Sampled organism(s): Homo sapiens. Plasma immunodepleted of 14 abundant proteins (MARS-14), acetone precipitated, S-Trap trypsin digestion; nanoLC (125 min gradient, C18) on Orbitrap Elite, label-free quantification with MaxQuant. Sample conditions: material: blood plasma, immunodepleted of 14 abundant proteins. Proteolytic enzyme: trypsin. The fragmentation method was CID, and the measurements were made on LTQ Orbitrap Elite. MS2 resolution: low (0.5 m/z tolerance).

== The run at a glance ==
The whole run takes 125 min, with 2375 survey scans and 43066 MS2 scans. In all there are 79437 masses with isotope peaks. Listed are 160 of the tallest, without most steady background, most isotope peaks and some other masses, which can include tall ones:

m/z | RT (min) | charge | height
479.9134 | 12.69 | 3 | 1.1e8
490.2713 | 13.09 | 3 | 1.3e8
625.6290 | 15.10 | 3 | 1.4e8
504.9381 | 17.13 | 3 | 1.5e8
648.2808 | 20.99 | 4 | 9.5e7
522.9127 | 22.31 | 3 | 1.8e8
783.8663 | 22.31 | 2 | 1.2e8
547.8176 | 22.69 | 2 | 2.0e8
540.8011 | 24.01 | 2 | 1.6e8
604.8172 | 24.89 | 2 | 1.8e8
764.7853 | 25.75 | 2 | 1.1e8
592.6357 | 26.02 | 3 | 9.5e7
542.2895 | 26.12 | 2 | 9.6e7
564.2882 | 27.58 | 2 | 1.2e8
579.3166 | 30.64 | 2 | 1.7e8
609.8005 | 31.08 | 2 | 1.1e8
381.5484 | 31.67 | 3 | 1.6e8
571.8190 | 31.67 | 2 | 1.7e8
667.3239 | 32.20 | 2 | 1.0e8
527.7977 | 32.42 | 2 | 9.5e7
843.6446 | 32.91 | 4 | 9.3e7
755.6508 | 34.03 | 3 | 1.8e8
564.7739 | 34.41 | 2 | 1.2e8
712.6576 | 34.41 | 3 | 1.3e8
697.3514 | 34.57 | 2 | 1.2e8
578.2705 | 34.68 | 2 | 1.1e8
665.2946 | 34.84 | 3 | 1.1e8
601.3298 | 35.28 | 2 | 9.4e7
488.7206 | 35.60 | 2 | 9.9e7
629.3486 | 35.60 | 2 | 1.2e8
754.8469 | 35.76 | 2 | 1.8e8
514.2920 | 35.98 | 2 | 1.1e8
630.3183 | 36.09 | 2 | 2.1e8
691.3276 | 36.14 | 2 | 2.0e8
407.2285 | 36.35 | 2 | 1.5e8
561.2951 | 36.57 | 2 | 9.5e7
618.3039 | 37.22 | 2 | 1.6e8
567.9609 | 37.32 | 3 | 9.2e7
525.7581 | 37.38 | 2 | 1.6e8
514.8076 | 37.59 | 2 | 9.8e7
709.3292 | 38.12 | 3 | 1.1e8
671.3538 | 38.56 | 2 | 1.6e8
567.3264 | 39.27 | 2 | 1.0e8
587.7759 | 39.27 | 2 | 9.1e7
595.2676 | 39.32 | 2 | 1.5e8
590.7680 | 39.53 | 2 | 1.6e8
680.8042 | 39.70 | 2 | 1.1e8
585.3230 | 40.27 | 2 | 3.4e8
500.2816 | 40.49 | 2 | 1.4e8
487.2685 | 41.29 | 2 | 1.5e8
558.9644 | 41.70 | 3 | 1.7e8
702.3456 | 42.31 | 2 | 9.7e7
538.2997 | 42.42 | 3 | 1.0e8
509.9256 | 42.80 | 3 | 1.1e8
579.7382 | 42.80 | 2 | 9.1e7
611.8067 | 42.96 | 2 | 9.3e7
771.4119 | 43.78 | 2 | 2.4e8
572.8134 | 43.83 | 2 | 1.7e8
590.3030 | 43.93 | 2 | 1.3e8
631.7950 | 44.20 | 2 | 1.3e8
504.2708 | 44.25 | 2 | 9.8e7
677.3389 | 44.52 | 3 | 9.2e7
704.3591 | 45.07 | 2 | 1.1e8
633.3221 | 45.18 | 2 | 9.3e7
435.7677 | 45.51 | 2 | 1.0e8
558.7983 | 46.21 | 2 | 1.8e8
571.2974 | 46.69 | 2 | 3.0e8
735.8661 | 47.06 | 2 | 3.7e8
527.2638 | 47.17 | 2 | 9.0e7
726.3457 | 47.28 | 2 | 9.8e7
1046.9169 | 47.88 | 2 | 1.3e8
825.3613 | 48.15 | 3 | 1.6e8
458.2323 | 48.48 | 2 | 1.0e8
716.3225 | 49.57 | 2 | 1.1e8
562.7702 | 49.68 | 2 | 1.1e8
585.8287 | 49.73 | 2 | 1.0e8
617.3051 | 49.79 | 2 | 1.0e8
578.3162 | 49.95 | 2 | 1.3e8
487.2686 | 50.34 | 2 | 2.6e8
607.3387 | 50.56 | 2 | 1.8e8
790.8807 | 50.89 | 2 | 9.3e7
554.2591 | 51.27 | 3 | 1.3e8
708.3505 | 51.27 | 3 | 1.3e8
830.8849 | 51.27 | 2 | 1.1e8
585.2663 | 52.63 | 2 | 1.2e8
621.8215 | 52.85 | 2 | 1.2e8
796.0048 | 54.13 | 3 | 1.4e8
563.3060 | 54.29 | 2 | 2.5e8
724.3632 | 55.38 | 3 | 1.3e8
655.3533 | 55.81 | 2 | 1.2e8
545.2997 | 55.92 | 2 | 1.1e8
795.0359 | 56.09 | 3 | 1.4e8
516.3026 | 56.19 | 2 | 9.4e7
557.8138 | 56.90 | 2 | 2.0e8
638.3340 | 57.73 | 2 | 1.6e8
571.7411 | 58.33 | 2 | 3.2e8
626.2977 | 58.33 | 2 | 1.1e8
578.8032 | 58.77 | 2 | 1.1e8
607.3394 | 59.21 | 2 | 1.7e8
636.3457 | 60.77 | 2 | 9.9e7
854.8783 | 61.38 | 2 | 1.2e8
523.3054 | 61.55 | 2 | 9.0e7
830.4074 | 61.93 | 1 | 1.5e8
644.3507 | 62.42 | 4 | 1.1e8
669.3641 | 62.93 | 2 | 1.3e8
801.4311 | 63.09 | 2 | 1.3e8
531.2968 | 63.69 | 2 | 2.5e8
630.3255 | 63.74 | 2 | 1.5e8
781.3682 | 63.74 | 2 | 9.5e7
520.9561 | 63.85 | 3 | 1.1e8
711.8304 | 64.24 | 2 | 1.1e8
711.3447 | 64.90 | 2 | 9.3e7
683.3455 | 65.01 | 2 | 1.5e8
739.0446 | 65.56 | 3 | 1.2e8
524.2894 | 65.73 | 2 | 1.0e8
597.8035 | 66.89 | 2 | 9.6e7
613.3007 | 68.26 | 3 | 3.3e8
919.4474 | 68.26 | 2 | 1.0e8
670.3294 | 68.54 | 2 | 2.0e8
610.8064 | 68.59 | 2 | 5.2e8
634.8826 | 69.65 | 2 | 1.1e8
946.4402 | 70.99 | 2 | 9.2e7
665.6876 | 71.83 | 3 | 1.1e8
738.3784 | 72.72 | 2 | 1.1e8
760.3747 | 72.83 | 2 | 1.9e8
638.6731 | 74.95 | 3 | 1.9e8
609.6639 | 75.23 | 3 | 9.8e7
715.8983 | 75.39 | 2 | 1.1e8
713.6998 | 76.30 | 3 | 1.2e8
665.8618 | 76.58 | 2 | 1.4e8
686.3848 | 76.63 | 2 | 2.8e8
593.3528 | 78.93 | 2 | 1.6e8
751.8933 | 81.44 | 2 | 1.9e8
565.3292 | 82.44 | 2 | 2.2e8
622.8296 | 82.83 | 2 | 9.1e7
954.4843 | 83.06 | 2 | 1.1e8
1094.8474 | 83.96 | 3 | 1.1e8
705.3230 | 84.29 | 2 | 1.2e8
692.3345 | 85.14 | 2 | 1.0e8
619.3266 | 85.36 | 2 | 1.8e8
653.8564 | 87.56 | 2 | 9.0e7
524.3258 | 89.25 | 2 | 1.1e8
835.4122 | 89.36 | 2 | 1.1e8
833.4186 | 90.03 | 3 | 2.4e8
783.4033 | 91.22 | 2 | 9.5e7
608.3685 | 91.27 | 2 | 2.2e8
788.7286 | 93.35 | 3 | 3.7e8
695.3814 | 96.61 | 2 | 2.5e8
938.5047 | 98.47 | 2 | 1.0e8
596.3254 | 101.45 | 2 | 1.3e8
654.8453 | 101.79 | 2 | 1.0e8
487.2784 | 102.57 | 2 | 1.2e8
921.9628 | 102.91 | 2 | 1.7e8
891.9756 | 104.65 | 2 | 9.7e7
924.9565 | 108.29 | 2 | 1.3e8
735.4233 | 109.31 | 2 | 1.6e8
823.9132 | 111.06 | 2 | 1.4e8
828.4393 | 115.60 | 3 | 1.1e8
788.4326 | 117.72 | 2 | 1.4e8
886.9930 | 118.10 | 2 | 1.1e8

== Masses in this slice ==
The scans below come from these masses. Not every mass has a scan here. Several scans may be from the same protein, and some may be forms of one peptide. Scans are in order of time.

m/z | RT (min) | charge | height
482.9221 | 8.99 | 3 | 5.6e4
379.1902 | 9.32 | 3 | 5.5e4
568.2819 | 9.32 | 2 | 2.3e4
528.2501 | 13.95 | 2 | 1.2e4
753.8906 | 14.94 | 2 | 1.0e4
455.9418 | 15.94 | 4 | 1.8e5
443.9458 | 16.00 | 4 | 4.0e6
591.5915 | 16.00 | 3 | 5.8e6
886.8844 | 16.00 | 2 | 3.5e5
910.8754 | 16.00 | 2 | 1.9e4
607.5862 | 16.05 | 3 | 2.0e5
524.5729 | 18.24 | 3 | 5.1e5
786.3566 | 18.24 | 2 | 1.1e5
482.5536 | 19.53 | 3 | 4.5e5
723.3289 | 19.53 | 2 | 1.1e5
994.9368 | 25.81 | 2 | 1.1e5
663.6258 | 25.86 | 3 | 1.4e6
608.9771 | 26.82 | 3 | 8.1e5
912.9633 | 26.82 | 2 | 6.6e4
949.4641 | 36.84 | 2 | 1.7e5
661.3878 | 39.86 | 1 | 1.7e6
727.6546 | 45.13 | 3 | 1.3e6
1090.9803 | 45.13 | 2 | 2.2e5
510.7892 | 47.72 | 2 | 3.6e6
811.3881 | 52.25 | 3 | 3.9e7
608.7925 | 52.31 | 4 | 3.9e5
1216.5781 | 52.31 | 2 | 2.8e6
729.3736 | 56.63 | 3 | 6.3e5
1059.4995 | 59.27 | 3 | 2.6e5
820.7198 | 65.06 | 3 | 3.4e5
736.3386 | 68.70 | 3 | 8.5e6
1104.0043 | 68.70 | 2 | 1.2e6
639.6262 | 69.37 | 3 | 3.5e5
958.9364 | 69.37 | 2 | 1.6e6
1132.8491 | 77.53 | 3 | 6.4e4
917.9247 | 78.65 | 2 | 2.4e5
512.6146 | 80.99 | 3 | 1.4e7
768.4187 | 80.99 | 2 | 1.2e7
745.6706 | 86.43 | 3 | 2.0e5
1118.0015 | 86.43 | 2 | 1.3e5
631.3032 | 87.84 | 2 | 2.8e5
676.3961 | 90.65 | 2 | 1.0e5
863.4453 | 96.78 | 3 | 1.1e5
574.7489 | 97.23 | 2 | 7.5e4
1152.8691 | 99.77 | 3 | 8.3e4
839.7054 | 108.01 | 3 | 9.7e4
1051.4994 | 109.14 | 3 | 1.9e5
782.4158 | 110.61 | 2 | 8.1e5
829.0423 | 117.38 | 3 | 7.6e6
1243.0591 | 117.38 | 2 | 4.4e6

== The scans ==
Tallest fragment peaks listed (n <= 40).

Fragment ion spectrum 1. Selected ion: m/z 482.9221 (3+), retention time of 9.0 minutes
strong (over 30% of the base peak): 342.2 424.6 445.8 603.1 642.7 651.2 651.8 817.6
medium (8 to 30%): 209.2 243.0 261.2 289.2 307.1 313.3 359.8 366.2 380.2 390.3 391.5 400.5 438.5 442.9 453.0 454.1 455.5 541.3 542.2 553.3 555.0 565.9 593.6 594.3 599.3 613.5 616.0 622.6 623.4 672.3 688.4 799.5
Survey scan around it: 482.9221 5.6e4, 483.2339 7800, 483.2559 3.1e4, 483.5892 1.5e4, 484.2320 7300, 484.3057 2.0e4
Ion assignments: 603.1 -> y10++, 651.2 -> b11++, 817.6 -> y7, 342.2 -> b3, 622.6 -> b10++, 565.9 -> b9++, 553.3 -> y9++, 688.4 -> y6, 541.3 -> y5, 380.2 -> b6++, 613.5 -> b10-H2O++ or b5-NH3
Call: NKVC[Carbamidomethyl]KEFSHLGK
Match probability: 0.99

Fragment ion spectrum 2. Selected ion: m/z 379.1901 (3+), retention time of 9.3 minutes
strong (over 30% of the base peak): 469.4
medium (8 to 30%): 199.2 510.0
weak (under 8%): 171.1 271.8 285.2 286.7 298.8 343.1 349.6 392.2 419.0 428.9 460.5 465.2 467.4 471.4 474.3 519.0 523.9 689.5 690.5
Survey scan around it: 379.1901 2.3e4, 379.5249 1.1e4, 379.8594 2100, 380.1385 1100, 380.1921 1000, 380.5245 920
Ion assignments: 469.4 -> y8++, 199.2 -> b2, 510.0 -> y9-H2O++, 171.1 -> a2, 519.0 -> y9++, 689.5 -> y6
Call: VVTFC[Carbamidomethyl]GHTSK
Match probability: 0.90

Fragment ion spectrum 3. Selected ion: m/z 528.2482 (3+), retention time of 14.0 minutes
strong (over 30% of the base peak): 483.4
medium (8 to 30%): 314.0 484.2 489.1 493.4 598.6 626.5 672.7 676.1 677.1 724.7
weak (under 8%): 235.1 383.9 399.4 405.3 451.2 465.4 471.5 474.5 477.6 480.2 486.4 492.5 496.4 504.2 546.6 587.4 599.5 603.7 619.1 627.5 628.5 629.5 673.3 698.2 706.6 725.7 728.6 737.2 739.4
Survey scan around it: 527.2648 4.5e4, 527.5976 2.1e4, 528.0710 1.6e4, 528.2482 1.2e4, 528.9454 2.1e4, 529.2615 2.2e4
Ion assignments: no assignments
Call: unknown

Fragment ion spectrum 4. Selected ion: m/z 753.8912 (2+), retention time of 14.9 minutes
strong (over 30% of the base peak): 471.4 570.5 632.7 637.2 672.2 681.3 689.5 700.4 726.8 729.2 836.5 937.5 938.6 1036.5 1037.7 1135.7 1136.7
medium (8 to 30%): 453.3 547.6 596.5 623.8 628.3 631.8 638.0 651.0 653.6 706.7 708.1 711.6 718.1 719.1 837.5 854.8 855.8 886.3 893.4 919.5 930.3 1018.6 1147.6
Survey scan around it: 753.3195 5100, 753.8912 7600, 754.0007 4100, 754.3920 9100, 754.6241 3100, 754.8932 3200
Ion assignments: 937.5 -> y8, 1036.5 -> y9, 836.5 -> y7, 1135.7 -> y10, 632.7 -> y11++, 1037.7 -> y9 isotope, 689.5 -> y6, 471.4 -> b5, 938.6 -> y8 isotope, 570.5 -> b6, 1136.7 -> y10 isotope, 453.3 -> b5-H2O, 653.6 -> b7-H2O, 919.5 -> y8-H2O, 837.5 -> y7 isotope, 1018.6 -> y9-H2O or b10-NH3
Call: SGVKVVTFC[Carbamidomethyl]GHTSK
Match probability: 0.99

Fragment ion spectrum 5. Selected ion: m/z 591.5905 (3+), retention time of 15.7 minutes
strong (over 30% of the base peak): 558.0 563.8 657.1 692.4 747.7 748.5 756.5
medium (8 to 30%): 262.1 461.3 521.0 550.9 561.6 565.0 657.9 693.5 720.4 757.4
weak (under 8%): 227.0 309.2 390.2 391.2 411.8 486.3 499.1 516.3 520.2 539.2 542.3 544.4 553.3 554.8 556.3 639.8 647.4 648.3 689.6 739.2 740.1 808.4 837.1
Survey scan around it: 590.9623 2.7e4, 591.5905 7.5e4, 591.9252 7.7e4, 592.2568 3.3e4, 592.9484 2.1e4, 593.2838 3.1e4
Ion assignments: 756.5 -> y13++ or b13++, 692.4 -> y12++, 657.1 -> y11++, 563.8 -> y10++, 558.0 -> y14+++, 262.1 -> y2 or b2, 461.3 -> b4, 720.4 -> y6, 520.2 -> y9++, 647.4 -> b5, 486.3 -> y4, 390.2 -> b3
Call: TC[Carbamidomethyl]QAWSSMTPHSHSR
Match probability: 0.99

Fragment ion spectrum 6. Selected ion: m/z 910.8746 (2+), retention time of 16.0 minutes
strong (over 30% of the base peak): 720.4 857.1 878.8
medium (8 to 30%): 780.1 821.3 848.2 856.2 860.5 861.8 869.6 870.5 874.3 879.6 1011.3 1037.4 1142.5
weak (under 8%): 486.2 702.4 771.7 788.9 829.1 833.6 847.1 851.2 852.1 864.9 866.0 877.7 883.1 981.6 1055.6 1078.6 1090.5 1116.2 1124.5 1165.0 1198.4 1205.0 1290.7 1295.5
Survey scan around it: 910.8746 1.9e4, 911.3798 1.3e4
Ion assignments: 720.4 -> y6, 860.5 -> y14++, 1037.4 -> y9-H2O, 821.3 -> y7, 1142.5 -> y10, 1055.6 -> y9, 486.2 -> y4, 1198.4 -> b10, 702.4 -> y6-H2O, 1124.5 -> y10-H2O
Call: TC[Carbamidomethyl]QAW[Dioxidation]SSM[Oxidation]TPHSHSR
Match probability: 0.85

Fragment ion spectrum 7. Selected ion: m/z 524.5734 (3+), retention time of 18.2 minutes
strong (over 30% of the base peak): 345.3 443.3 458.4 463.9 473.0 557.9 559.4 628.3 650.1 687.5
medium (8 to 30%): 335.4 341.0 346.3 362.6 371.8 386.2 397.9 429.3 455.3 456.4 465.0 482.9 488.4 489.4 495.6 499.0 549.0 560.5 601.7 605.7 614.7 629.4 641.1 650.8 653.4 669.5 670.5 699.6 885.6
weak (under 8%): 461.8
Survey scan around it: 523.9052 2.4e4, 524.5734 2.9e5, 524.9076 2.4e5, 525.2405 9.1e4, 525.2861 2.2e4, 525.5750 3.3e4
Ion assignments: 557.9 -> b9++, 628.3 -> b5, 473.0 -> y8++, 559.4 -> y5, 458.4 -> y4, 345.3 -> y3, 687.5 -> y6, 443.3 -> b7++, 650.1 -> b11++, 614.7 -> b10++, 549.0 -> b9-H2O++, 699.6 -> b12++, 629.4 -> b5 isotope, 669.5 -> y6-H2O, 560.5 -> y5 isotope, 641.1 -> b11-H2O++
Call: NHSC[Carbamidomethyl]EPC[Carbamidomethyl]QTLAVR
Match probability: 0.99

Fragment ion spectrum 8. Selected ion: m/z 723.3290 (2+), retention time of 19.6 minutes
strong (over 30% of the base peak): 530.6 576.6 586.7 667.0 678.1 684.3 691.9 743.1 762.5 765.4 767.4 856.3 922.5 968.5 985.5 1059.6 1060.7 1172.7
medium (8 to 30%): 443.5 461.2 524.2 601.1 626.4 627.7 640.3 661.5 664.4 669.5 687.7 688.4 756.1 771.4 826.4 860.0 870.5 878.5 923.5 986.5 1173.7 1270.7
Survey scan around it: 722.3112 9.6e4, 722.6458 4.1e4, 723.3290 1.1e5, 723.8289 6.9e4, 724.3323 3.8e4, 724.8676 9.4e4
Ion assignments: 922.5 -> y8, 1059.6 -> y9, 985.5 -> b8, 586.7 -> y10++, 667.0 -> y11++, 530.6 -> y9++, 762.5 -> y7, 1060.7 -> y9 isotope, 1172.7 -> y10, 684.3 -> b5, 576.6 -> y5, 461.2 -> y4, 524.2 -> b4, 870.5 -> b7, 986.5 -> b8 isotope, 923.5 -> y8 isotope, 443.5 -> y4-H2O, 1173.7 -> y10 isotope, 771.4 -> b6
Call: LC[Carbamidomethyl]LHC[Carbamidomethyl]SVDQEGK
Match probability: 0.99

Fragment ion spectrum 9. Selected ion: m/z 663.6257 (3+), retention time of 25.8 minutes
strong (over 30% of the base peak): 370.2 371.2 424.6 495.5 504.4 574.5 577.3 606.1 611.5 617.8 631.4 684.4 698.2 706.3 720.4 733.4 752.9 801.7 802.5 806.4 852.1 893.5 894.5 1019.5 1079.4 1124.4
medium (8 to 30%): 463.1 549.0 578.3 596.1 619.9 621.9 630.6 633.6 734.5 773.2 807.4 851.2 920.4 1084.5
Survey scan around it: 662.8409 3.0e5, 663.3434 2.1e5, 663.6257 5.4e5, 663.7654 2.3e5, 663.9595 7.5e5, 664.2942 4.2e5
Ion assignments: 801.7 -> y14++, 893.5 -> y8, 577.3 -> y5, 733.4 -> y7, 894.5 -> y8 isotope, 752.9 -> y13++, 684.4 -> y12++, 1124.4 -> y10, 549.0 -> b9++, 851.2 -> y15++, 619.9 -> b10-H2O++, 578.3 -> y5 isotope, 734.5 -> y7 isotope
Call: QC[Carbamidomethyl]VPHDQC[Carbamidomethyl]AC[Carbamidomethyl]GVLTSEK
Match probability: 0.99

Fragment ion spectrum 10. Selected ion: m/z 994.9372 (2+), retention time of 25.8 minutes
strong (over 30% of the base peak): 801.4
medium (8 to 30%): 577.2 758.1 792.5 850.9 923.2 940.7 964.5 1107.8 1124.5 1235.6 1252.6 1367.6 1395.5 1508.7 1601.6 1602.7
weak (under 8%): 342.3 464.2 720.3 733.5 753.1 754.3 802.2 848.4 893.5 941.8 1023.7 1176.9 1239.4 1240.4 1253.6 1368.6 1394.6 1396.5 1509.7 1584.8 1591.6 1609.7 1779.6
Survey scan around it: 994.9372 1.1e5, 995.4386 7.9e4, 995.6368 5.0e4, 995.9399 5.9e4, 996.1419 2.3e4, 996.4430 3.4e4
Same neutral mass as scan 9, in a different charge state and at about the same time. Shared peaks include scan 9's y5, y7, y8, y10, y13++, y14++ and y15++.
Ion assignments: 801.4 -> y14++, 1601.6 -> y14, 1367.6 -> y12, 1602.7 -> y14 isotope, 1235.6 -> y11-NH3, 1508.7 -> b13-NH3, 1124.5 -> y10, 1395.5 -> b12-NH3, 1252.6 -> y11, 964.5 -> y9, 792.5 -> y14-H2O++, 577.2 -> y5, 850.9 -> y15++, 1368.6 -> y12 isotope, 733.5 -> y7, 1396.5 -> b12-NH3 isotope, 893.5 -> y8, 848.4 -> b7-NH3, 1509.7 -> b13-NH3 isotope, 1253.6 -> y11 isotope, 1239.4 -> b10-NH3, 464.2 -> y4, 1609.7 -> b14-NH3, 720.3 -> b6-NH3, 753.1 -> y13++, 1584.8 -> y14-NH3, 1394.6 -> b12-H2O
Call: QC[Carbamidomethyl]VPHDQC[Carbamidomethyl]AC[Carbamidomethyl]GVLTSEK
Match probability: 0.99

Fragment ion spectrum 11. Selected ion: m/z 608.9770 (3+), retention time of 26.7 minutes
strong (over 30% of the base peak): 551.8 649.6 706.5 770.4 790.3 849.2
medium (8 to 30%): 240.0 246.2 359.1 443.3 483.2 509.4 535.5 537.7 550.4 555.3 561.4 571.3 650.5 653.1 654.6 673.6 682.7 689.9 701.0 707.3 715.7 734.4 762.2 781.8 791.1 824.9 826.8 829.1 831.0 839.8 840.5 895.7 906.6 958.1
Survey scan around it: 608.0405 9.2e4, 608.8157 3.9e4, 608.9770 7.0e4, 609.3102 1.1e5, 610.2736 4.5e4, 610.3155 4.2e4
Ion assignments: 706.5 -> y6-H2O, 849.2 -> y15++, 790.3 -> b14++, 551.8 -> b10++, 654.6 -> y12++, 246.2 -> y2, 561.4 -> y5, 895.7 -> y8, 831.0 -> b15-H2O++
Call: KC[Carbamidomethyl]TKPDLSNGYISDVK
Match probability: 0.99

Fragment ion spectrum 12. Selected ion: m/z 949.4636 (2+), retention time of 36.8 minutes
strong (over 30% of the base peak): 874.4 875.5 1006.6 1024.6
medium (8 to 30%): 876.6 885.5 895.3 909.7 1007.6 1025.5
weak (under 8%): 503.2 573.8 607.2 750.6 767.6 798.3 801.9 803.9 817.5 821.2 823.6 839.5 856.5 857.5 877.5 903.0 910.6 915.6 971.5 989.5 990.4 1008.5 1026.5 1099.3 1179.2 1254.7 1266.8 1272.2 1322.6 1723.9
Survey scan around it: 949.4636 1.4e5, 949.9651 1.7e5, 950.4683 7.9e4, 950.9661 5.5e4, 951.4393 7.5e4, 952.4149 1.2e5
Ion assignments: 874.4 -> y8, 1024.6 -> b9, 875.5 -> y8 isotope, 1006.6 -> b9-H2O, 1025.5 -> b9 isotope, 909.7 -> b8, 821.2 -> y15++, 971.5 -> y9-H2O, 856.5 -> y8-H2O, 503.2 -> y4-NH3, 989.5 -> y9, 817.5 -> y7, 607.2 -> y5, 990.4 -> y9 isotope, 1723.9 -> b16, 910.6 -> b8 isotope
Call: EQPPSLTRN[Deamidated]GPLSC[Carbamidomethyl]GQR
Match probability: 0.65

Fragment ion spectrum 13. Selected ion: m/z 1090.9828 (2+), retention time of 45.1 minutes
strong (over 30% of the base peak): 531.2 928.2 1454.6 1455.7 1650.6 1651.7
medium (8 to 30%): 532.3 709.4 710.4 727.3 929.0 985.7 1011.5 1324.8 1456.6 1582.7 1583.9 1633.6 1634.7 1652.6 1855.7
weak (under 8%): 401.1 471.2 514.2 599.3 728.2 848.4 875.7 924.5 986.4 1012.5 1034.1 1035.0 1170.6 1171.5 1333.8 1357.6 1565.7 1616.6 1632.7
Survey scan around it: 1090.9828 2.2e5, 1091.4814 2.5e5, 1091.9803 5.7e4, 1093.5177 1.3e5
Ion assignments: 531.2 -> y4, 1454.6 -> y11, 1455.7 -> y11 isotope, 1650.6 -> b14, 1651.7 -> b14 isotope, 928.2 -> y15++, 1582.7 -> y12, 985.7 -> y16++, 727.3 -> b7, 1633.6 -> b14-NH3, 532.3 -> y4 isotope, 1634.7 -> b14-NH3 isotope, 710.4 -> b7-NH3, 1011.5 -> y8, 1583.9 -> y12 isotope, 709.4 -> b7-H2O, 1034.1 -> y17++, 1565.7 -> y12-NH3, 1171.5 -> y9, 1632.7 -> b14-H2O, 1357.6 -> y10, 728.2 -> b7 isotope, 848.4 -> y7, 1170.6 -> b10, 471.2 -> b5, 514.2 -> y4-NH3, 1012.5 -> y8 isotope, 599.3 -> b6
Call: NPDSGKQPWC[Carbamidomethyl]YTTDPC[Carbamidomethyl]VR
Match probability: 0.99

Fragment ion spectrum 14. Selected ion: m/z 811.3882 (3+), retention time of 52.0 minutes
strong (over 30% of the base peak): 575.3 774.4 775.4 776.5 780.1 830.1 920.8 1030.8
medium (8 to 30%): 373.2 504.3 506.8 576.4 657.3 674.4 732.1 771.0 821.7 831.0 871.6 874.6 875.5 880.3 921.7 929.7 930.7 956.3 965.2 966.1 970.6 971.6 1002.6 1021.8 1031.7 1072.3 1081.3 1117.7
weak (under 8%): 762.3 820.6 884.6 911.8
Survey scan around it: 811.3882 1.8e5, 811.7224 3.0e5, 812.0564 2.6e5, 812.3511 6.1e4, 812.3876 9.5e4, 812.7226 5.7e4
Ion assignments: 830.1 -> y15++, 774.4 -> b6, 775.4 -> y7, 575.3 -> y5, 780.1 -> b13++, 1030.8 -> b18++, 776.5 -> y7 isotope, 1081.3 -> b19++, 929.7 -> b16++, 576.4 -> y5 isotope, 732.1 -> y13++, 965.2 -> b17++, 874.6 -> y8, 674.4 -> y6, 373.2 -> y3, 504.3 -> y4, 1002.6 -> y9, 970.6 -> b8, 657.3 -> y6-NH3, 771.0 -> b13-H2O++, 880.3 -> b15++, 1117.7 -> y10, 875.5 -> y8 isotope, 820.6 -> b14-H2O++
Call: RQEC[Carbamidomethyl]SIPVC[Carbamidomethyl]GQDQVTVAMTPR
Match probability: 0.99

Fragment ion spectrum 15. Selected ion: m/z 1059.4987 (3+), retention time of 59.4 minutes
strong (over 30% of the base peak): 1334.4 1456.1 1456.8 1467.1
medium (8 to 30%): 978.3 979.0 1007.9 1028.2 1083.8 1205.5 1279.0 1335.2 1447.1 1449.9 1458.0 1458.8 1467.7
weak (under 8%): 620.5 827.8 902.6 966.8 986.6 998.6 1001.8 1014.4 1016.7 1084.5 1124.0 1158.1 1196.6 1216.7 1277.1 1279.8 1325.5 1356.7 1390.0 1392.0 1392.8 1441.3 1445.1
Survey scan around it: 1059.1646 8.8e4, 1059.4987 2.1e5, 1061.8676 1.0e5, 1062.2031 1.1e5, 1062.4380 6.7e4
Ion assignments: 1456.1 -> y24++, 1467.1 -> b24++, 1334.4 -> y22-H2O++, 1458.0 -> b24-H2O++ or b24-NH3++, 1205.5 -> y20++, 978.3 -> b24+++, 1279.0 -> y21++, 1447.1 -> y24-H2O++ or y24-NH3++, 620.5 -> b5, 1084.5 -> b18-H2O++, 1356.7 -> b11, 1158.1 -> b19++
Call: HQPQEFPTYVEPTNDEIC[Carbamidomethyl]EAFRKDPK as its M+1 isotope
Match probability: 0.30
Could also be: HQPQEFPTYVEPTN[Deamidated]DEIC[Carbamidomethyl]EAFRKDPK - 0.05

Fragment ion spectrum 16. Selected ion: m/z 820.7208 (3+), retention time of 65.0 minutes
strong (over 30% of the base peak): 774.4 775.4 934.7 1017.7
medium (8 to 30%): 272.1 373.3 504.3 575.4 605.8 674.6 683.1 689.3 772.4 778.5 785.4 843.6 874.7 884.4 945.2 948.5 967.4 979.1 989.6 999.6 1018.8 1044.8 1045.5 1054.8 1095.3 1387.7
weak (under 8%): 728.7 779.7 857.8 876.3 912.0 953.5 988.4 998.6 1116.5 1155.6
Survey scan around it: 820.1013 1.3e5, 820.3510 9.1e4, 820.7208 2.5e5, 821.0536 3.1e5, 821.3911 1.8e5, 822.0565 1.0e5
Ion assignments: 934.7 -> b16-H2O++, 774.4 -> a6, 979.1 -> b17++, 575.4 -> y5, 1044.8 -> b18++, 1095.3 -> b19++, 843.6 -> b14++, 689.3 -> b5, 504.3 -> y4, 674.6 -> y6, 874.7 -> y8, 373.3 -> y3, 272.1 -> y2, 998.6 -> b8
Call: [Formyl]-RQEC[Carbamidomethyl]SIPVC[Carbamidomethyl]GQDQVTVAMTPR
Match probability: 0.30

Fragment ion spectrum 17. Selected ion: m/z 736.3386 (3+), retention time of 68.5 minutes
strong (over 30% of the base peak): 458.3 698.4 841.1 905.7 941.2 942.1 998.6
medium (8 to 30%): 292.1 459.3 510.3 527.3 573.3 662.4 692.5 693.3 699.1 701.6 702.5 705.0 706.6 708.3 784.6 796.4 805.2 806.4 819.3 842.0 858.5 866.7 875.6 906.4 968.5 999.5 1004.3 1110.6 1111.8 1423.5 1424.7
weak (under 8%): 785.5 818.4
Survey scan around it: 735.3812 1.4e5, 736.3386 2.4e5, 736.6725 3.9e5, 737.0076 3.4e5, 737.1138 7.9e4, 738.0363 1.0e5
Ion assignments: 458.3 -> y4, 941.2 -> y15++, 698.4 -> y17+++, 998.6 -> y16++, 905.7 -> y14++, 841.1 -> y13++, 706.6 -> y11++, 805.2 -> y7, 784.6 -> y12++, 875.6 -> b14++, 701.6 -> b11++, 459.3 -> y4 isotope, 796.4 -> b7, 573.3 -> y5, 510.3 -> b5-NH3, 527.3 -> b5, 968.5 -> y8, 806.4 -> y7 isotope, 818.4 -> b13++
Call: NPDAEIRPWC[Carbamidomethyl]YTMDPSVR
Match probability: 0.99

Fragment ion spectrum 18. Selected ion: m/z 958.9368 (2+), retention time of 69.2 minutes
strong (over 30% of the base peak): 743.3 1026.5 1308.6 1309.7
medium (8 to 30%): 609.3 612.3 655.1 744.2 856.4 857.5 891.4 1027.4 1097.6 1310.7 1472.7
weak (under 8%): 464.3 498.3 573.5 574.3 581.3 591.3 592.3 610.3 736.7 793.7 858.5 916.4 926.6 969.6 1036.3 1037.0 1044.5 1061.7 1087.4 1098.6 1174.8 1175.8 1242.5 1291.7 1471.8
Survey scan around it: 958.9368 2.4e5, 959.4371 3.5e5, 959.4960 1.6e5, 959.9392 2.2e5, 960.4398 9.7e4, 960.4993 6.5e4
Ion assignments: 1308.6 -> y11, 1309.7 -> y11 isotope, 743.3 -> y5, 1026.5 -> y8, 856.4 -> y6, 612.3 -> y4, 609.3 -> b5, 744.2 -> y5 isotope, 857.5 -> y6 isotope, 1097.6 -> y9, 1027.4 -> y8 isotope, 655.1 -> y11++, 891.4 -> b8, 1098.6 -> y9 isotope, 498.3 -> y3, 1174.8 -> b11, 592.3 -> b5-NH3, 1044.5 -> b10-NH3, 1471.8 -> y12, 591.3 -> b5-H2O, 610.3 -> b5 isotope, 1061.7 -> b10, 969.6 -> y7, 1291.7 -> y11-NH3, 581.3 -> a5
Call: TTENYPNAGLIMNYC[Carbamidomethyl]R
Match probability: 0.99

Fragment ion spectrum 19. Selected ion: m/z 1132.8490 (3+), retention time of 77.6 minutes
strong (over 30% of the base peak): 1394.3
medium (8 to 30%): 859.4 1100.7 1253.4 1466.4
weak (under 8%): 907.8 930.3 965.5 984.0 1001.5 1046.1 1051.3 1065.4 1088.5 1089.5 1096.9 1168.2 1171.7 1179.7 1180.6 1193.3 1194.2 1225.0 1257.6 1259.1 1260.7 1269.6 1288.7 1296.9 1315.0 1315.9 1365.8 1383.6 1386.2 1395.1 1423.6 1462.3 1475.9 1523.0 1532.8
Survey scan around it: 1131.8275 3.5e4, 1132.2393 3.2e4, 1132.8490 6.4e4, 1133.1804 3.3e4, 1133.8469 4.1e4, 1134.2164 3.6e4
Ion assignments: 1394.3 -> y24++, 859.4 -> y6, 1253.4 -> y21++, 1100.7 -> y9, 1001.5 -> y8, 1168.2 -> y19++, 1532.8 -> y26++, 1475.9 -> y25++, 1383.6 -> y12, 1046.1 -> y17++, 1171.7 -> y10
Call: TTENYPNAGLIMNYC[Carbamidomethyl]RNPDAVAAPYC[Carbamidomethyl]YTR as its M+1 isotope
Match probability: 0.98

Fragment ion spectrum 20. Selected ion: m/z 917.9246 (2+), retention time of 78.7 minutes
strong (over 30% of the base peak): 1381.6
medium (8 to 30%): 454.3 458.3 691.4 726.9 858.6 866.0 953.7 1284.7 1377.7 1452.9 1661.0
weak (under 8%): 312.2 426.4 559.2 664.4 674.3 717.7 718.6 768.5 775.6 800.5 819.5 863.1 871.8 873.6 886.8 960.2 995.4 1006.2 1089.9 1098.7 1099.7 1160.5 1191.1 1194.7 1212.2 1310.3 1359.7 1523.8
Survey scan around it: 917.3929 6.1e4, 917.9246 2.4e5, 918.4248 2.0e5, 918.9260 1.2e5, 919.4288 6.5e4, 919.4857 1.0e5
Ion assignments: 1381.6 -> y11, 458.3 -> y4, 454.3 -> b5, 1452.9 -> y12, 1661.0 -> b15, 1377.7 -> b12, 726.9 -> y12++, 691.4 -> y11++, 1284.7 -> y10, 1523.8 -> y13, 674.3 -> y6, 1098.7 -> y9, 312.2 -> b3, 775.6 -> y7, 426.4 -> a5, 1099.7 -> y9 isotope, 1359.7 -> b12-H2O
Call: DPVAAPWC[Carbamidomethyl]YTTDPSVR
Match probability: 0.99

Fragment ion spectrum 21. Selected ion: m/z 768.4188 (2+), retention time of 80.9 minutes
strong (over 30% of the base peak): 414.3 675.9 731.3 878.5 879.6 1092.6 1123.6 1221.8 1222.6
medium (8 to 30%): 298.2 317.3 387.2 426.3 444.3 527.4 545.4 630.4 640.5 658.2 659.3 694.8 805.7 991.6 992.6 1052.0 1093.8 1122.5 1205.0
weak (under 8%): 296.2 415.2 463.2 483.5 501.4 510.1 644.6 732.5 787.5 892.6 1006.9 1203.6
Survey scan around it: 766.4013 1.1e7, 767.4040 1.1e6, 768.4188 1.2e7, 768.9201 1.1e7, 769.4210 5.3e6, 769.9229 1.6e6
Ion assignments: 878.5 -> y8, 1221.8 -> y11, 731.3 -> y7, 414.3 -> y4, 1222.6 -> y11 isotope, 1092.6 -> y10, 879.6 -> y8 isotope, 1093.8 -> y10 isotope, 1122.5 -> b9, 545.4 -> y5 or b4, 527.4 -> y5-H2O or b4-H2O, 991.6 -> y9 or b8, 298.2 -> b2-NH3, 640.5 -> b5-H2O, 630.4 -> a5, 426.3 -> b3-H2O, 317.3 -> y3, 444.3 -> b3, 892.6 -> b7, 644.6 -> y6, 1203.6 -> y11-H2O, 415.2 -> y4 isotope, 787.5 -> b6-H2O
Call: WKETLFSVMPGLK
Match probability: 0.99

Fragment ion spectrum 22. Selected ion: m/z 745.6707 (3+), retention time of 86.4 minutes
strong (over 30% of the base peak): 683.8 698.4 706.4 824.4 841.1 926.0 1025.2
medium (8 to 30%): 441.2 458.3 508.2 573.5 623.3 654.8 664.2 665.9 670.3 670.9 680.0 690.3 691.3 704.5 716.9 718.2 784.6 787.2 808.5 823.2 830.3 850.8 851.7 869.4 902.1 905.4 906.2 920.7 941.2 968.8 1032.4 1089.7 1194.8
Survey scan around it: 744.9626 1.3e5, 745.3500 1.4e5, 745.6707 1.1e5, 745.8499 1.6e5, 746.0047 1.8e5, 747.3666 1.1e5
Relative to scan 17, this peptide measures about 28.00 Da heavier. Recurring here: that scan's y4, y5, y11++, y12++, y13++, y14++, y15++ and y17+++. Shifted by that mass: that scan's b7 to 824.4.
Ion assignments: 841.1 -> y13++, 824.4 -> b7, 698.4 -> y17+++, 706.4 -> y11++, 784.6 -> y12++, 905.4 -> y14++, 941.2 -> y15++, 704.5 -> y6, 441.2 -> y4-NH3, 458.3 -> y4, 573.5 -> y5
Call: [Formyl]-NPDAEIRPWC[Carbamidomethyl]YTMDPSVR
Match probability: 0.80

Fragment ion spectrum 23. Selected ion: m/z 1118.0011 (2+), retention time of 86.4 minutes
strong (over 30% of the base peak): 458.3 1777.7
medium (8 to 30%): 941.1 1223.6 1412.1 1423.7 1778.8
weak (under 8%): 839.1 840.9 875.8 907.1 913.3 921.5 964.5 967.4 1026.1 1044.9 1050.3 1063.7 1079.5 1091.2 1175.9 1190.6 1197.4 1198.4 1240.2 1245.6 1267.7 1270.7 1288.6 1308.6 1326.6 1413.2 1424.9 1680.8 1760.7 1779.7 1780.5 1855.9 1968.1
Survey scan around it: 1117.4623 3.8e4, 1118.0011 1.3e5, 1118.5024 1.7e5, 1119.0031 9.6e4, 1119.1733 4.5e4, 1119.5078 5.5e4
Ion assignments: 1777.7 -> b14, 458.3 -> y4, 1778.8 -> b14 isotope, 941.1 -> y15++, 1079.5 -> a9, 840.9 -> y13++, 1267.7 -> b10, 921.5 -> b8, 1680.8 -> y13, 1760.7 -> b14-NH3
Call: [Formyl]-NPDAEIRPWC[Carbamidomethyl]YTMDPSVR
Match probability: 0.35

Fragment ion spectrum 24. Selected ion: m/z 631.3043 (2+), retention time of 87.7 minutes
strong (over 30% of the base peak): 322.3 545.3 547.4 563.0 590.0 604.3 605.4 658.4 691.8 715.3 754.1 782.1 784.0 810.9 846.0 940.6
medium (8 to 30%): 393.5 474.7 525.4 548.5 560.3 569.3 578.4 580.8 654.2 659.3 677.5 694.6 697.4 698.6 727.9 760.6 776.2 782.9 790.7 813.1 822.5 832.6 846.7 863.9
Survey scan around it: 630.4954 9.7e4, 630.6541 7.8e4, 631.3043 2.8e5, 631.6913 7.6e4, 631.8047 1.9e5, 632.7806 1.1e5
Ion assignments: 547.4 -> y5, 604.3 -> y6, 715.3 -> b6, 658.4 -> b5, 605.4 -> y6 isotope, 322.3 -> y2, 545.3 -> b4, 940.6 -> b9, 659.3 -> b5 isotope, 548.5 -> y5 isotope, 697.4 -> b6-H2O, 832.6 -> y8
Call: [Formyl]-LC[Carbamidomethyl]QDLGPGAFR
Match probability: 0.90

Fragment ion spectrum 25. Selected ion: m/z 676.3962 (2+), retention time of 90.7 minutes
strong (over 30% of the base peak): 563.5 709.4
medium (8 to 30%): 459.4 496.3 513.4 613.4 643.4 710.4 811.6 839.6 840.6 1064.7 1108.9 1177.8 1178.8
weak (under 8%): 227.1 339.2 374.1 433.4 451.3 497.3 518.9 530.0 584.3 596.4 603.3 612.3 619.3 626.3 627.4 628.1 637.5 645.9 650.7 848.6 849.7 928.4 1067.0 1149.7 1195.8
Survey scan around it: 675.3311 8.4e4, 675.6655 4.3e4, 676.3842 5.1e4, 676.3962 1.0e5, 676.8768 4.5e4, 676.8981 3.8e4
Ion assignments: 563.5 -> y9++, 709.4 -> y6, 710.4 -> y6 isotope, 643.4 -> b5, 513.4 -> y4, 496.3 -> y4-NH3, 1177.8 -> b10, 811.6 -> a7, 1178.8 -> b10 isotope, 839.6 -> b7, 459.4 -> a4, 1064.7 -> b9, 1149.7 -> a10, 227.1 -> b2, 374.1 -> b3, 626.3 -> b5-NH3, 612.3 -> y5, 848.6 -> y7-NH3, 628.1 -> y10++, 433.4 -> y7++, 497.3 -> y4-NH3 isotope
Call: PEFLRPVPQLR
Match probability: 0.99

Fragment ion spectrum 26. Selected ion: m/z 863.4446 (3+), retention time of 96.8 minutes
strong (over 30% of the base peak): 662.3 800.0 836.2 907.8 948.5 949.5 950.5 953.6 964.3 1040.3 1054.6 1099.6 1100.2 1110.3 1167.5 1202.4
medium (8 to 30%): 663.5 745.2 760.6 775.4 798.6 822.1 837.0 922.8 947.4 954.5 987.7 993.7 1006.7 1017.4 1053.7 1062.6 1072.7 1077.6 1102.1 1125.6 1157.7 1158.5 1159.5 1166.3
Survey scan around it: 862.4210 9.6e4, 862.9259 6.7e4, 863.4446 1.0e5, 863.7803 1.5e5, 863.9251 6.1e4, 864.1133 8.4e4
Ion assignments: 907.8 -> b17++, 964.3 -> b18++, 662.3 -> y6, 1202.4 -> y22++, 1099.6 -> b21++, 663.5 -> y6 isotope, 1102.1 -> y20++, 775.4 -> y7, 798.6 -> b15++, 993.7 -> y9
Call: NAAENGAIQNLIKEEAFLGITDEK
Match probability: 0.90

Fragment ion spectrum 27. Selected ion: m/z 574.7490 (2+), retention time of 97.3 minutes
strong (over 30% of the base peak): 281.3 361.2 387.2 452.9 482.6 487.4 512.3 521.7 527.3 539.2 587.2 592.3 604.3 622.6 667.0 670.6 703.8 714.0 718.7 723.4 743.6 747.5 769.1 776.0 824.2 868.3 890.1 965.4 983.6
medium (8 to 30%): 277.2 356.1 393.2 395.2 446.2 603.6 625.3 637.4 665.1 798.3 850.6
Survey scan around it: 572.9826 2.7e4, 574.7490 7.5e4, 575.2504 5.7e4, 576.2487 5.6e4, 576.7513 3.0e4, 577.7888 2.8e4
Ion assignments: 983.6 -> b10, 527.3 -> y4, 281.3 -> y2, 747.5 -> y6, 868.3 -> b9, 850.6 -> b9-H2O
Call: GGEGTGYFVDF
Match probability: 0.99

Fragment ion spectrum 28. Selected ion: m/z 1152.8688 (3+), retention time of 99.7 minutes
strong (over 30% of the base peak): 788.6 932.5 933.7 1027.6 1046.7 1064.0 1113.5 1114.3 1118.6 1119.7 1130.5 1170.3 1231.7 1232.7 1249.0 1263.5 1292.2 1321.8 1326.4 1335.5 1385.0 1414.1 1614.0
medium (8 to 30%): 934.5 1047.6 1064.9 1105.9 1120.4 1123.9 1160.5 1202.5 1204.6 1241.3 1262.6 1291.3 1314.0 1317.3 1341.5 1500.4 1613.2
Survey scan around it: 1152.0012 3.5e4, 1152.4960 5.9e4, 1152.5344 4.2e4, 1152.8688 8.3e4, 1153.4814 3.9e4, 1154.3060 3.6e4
Ion assignments: 1113.5 -> b20++, 932.5 -> y10, 1118.6 -> y11, 1231.7 -> y12, 1064.0 -> b19++, 788.6 -> y8, 1027.6 -> b9-H2O, 1119.7 -> y11 isotope, 1262.6 -> b22++, 1291.3 -> b23++, 1613.2 -> b30++
Call: DTDRFSSHVGGTLGQFYQEVLWGSPAASDDGR as its M+1 isotope
Match probability: 0.65
Could also be: DTDRFSSHVGGTLGQFYQ[Deamidated]EVLWGSPAASDDGR - 0.10; DTDRFSSHVGGTLGQ[Deamidated]FYQEVLWGSPAASDDGR - 0.10

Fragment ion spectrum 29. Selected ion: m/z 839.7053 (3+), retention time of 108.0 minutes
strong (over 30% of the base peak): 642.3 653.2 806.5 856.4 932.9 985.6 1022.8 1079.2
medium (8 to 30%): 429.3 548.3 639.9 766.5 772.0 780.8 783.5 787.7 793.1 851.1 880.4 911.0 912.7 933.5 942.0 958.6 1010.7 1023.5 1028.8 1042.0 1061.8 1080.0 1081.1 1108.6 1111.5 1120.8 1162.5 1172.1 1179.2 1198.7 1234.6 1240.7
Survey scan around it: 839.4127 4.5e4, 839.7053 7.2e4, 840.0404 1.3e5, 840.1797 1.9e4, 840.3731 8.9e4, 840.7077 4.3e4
Ion assignments: 856.4 -> y13++, 985.6 -> y16++, 653.2 -> y5, 932.9 -> b16++, 806.5 -> b8, 642.3 -> y10++, 1234.6 -> b11, 942.0 -> y15++, 766.5 -> y6, 1172.1 -> b20++, 880.4 -> y7, 1042.0 -> y17++, 548.3 -> b5
Call: DGFDISGNPW[Dioxidation]IC[Carbamidomethyl]DQNLSDLYR
Match probability: 0.40

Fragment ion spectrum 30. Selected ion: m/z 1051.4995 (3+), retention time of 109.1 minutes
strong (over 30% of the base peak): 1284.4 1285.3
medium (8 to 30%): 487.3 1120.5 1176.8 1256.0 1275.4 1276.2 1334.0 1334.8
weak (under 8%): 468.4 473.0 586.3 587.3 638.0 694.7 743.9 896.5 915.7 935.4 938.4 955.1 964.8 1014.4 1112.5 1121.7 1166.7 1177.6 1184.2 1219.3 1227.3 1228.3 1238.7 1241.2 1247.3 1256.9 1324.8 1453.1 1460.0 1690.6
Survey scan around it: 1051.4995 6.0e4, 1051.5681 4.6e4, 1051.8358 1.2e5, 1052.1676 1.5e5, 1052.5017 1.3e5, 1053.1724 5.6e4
Ion assignments: 1284.4 -> y24++, 1334.0 -> y25++, 1120.5 -> y20++, 1275.4 -> y24-H2O++, 1256.0 -> y23++, 487.3 -> b4, 1176.8 -> y21++, 935.4 -> y26+++, 1227.3 -> y22++, 586.3 -> b5, 743.9 -> y14++, 896.5 -> b9-H2O, 1014.4 -> y10-NH3, 638.0 -> y12++, 473.0 -> y9++, 587.3 -> b5 isotope
Call: [Formyl]-FSSHVGGTLGQFYQEVLWGSPAASDDGRR
Match probability: 0.30
Could also be: FSS[Formyl]HVGGTLGQFYQEVLWGSPAASDDGRR - 0.05

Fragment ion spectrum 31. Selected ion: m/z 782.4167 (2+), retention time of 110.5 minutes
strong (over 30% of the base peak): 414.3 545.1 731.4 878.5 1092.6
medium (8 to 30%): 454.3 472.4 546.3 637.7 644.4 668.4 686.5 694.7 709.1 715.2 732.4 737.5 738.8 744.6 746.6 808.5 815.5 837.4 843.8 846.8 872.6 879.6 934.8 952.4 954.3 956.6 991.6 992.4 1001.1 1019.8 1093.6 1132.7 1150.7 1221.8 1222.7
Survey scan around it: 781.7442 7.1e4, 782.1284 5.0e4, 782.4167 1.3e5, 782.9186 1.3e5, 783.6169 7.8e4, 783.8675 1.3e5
Against scan 21, this peptide measures about 28.00 Da heavier. Recurring here: that scan's y4, y6, y7, y8, y10 and y11. Shifted by that mass: that scan's b9 to 1150.7.
Ion assignments: 878.5 -> y8, 414.3 -> y4, 731.4 -> y7, 1092.6 -> y10, 1221.8 -> y11, 879.6 -> y8 isotope, 991.6 -> y9, 815.5 -> b6-H2O, 1222.7 -> y11 isotope, 668.4 -> b5-H2O, 732.4 -> y7 isotope, 454.3 -> b3-H2O, 644.4 -> y6, 992.4 -> y9 isotope, 1150.7 -> b9, 1093.6 -> y10 isotope
Call: [Formyl]-WKETLFSVMPGLK
Match probability: 0.90

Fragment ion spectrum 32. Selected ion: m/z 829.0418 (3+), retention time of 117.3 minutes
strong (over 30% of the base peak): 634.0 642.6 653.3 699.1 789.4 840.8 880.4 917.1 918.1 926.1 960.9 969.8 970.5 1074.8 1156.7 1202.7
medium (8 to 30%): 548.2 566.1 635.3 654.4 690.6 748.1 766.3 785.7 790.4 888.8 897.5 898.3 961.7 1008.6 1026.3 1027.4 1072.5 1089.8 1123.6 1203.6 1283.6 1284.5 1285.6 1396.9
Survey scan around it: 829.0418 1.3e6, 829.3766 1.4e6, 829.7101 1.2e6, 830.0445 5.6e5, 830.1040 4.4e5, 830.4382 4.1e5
Ion assignments: 653.3 -> y5, 969.8 -> y16++, 917.1 -> b16++, 642.6 -> y10++, 699.1 -> y11++, 840.8 -> y13++, 789.4 -> b8-NH3, 926.1 -> y15++, 1202.7 -> b11, 1074.8 -> b19++, 880.4 -> y7, 790.4 -> b8-NH3 isotope, 1396.9 -> y11, 897.5 -> y14++, 635.3 -> b6, 766.3 -> y6, 548.2 -> b5, 1026.3 -> y17++, 1283.6 -> y10, 654.4 -> y5 isotope, 1008.6 -> y8, 566.1 -> y4, 1123.6 -> y9, 1203.6 -> b11 isotope
Call: DGFDISGNPWIC[Carbamidomethyl]DQNLSDLYR
Match probability: 0.99

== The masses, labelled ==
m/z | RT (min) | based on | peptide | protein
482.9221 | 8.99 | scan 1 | NKVC[Carbamidomethyl]KEFSHLGK | GC
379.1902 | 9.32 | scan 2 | VVTFC[Carbamidomethyl]GHTSK | C1QC
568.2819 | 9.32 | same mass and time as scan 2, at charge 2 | VVTFC[Carbamidomethyl]GHTSK | C1QC
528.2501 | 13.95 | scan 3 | no label | -
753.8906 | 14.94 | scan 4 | SGVKVVTFC[Carbamidomethyl]GHTSK | C1QC
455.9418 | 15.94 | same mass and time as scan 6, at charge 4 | TC[Carbamidomethyl]QAW[Dioxidation]SSM[Oxidation]TPHSHSR | LPA
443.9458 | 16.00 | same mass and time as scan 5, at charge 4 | TC[Carbamidomethyl]QAWSSMTPHSHSR | LPA
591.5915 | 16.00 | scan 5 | TC[Carbamidomethyl]QAWSSMTPHSHSR | LPA
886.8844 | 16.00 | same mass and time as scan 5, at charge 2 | TC[Carbamidomethyl]QAWSSMTPHSHSR | LPA
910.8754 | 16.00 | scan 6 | TC[Carbamidomethyl]QAW[Dioxidation]SSM[Oxidation]TPHSHSR | LPA
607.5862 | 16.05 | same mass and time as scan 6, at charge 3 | TC[Carbamidomethyl]QAW[Dioxidation]SSM[Oxidation]TPHSHSR | LPA
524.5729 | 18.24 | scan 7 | NHSC[Carbamidomethyl]EPC[Carbamidomethyl]QTLAVR | F12
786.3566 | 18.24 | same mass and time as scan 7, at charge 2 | NHSC[Carbamidomethyl]EPC[Carbamidomethyl]QTLAVR | F12
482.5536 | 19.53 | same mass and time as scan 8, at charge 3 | LC[Carbamidomethyl]LHC[Carbamidomethyl]SVDQEGK | KIT
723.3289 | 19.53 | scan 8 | LC[Carbamidomethyl]LHC[Carbamidomethyl]SVDQEGK | KIT
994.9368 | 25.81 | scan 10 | QC[Carbamidomethyl]VPHDQC[Carbamidomethyl]AC[Carbamidomethyl]GVLTSEK | PROZ
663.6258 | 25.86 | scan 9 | QC[Carbamidomethyl]VPHDQC[Carbamidomethyl]AC[Carbamidomethyl]GVLTSEK | PROZ
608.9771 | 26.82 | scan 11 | KC[Carbamidomethyl]TKPDLSNGYISDVK | F13B
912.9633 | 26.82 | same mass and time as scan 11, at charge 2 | KC[Carbamidomethyl]TKPDLSNGYISDVK | F13B
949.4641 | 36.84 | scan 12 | EQPPSLTRN[Deamidated]GPLSC[Carbamidomethyl]GQR (uncertain) | F12, if the peptide is right
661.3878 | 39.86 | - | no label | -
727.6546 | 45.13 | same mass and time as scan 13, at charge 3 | NPDSGKQPWC[Carbamidomethyl]YTTDPC[Carbamidomethyl]VR | LPA
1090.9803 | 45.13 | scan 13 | NPDSGKQPWC[Carbamidomethyl]YTTDPC[Carbamidomethyl]VR | LPA
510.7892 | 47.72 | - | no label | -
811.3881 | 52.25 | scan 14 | RQEC[Carbamidomethyl]SIPVC[Carbamidomethyl]GQDQVTVAMTPR | F2
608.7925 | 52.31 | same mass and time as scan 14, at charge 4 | RQEC[Carbamidomethyl]SIPVC[Carbamidomethyl]GQDQVTVAMTPR | F2
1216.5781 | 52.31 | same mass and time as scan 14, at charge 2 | RQEC[Carbamidomethyl]SIPVC[Carbamidomethyl]GQDQVTVAMTPR | F2
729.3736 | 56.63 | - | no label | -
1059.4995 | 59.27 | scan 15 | HQPQEFPTYVEPTNDEIC[Carbamidomethyl]EAFRKDPK as its M+1 isotope (only a guess) | GC, if the peptide is right
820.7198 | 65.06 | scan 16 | [Formyl]-RQEC[Carbamidomethyl]SIPVC[Carbamidomethyl]GQDQVTVAMTPR (only a guess) | F2, if the peptide is right
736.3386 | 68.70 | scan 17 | NPDAEIRPWC[Carbamidomethyl]YTMDPSVR | LPA
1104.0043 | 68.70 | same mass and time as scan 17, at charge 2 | NPDAEIRPWC[Carbamidomethyl]YTMDPSVR | LPA
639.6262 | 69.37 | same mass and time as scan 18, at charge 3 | TTENYPNAGLIMNYC[Carbamidomethyl]R | LPA
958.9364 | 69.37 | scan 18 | TTENYPNAGLIMNYC[Carbamidomethyl]R | LPA
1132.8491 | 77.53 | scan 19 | TTENYPNAGLIMNYC[Carbamidomethyl]RNPDAVAAPYC[Carbamidomethyl]YTR as its M+1 isotope | LPA
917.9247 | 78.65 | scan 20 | DPVAAPWC[Carbamidomethyl]YTTDPSVR | LPA
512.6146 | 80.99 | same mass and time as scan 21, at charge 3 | WKETLFSVMPGLK | ITIH4
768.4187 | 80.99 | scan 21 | WKETLFSVMPGLK | ITIH4
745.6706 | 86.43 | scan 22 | [Formyl]-NPDAEIRPWC[Carbamidomethyl]YTMDPSVR (uncertain) | LPA, if the peptide is right
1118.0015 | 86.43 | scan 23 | [Formyl]-NPDAEIRPWC[Carbamidomethyl]YTMDPSVR (only a guess) | LPA, if the peptide is right
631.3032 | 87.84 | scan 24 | [Formyl]-LC[Carbamidomethyl]QDLGPGAFR | SERPINF2
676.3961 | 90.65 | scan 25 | PEFLRPVPQLR | LRG1
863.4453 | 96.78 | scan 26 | NAAENGAIQNLIKEEAFLGITDEK | MBL2
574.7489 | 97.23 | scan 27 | GGEGTGYFVDF | HRG
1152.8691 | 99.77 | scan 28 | DTDRFSSHVGGTLGQFYQEVLWGSPAASDDGR as its M+1 isotope (modification uncertain) | ITIH4
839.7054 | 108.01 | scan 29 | DGFDISGNPW[Dioxidation]IC[Carbamidomethyl]DQNLSDLYR (only a guess) | LRG1, if the peptide is right
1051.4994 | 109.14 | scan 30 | [Formyl]-FSSHVGGTLGQFYQEVLWGSPAASDDGRR (only a guess) | ITIH4, if the peptide is right
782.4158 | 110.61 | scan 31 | [Formyl]-WKETLFSVMPGLK | ITIH4
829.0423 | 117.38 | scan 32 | DGFDISGNPWIC[Carbamidomethyl]DQNLSDLYR | LRG1
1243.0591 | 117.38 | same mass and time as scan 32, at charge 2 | DGFDISGNPWIC[Carbamidomethyl]DQNLSDLYR | LRG1

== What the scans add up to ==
- Scans 2 and 4: 2 peptides of Complement C1q subcomponent subunit C (C1QC, P02747). These scans cover residues 185-198 of its 245 residues.
- Scans 5, 6, 13, 17, 18, 19 and 20: 6 peptides of Apolipoprotein(a) (LPA, P08519). These scans cover residues 63-91, 162-176, 993-1008, 1105-1122 and 1553-1570 of its 2040 residues. Scans 22 and 23 may belong here too.
- Scans 21, 28 and 31: 2 peptides of Inter-alpha-trypsin inhibitor heavy chain H4 (ITIH4, Q14624). These scans cover residues 814-826 and 863-894 of its 930 residues. Scan 30 may belong here too.
- Scans 25 and 32: 2 peptides of Leucine-rich alpha-2-glycoprotein (LRG1, P02750). These scans cover residues 109-119 and 292-312 of its 347 residues. Scan 29 may belong here too.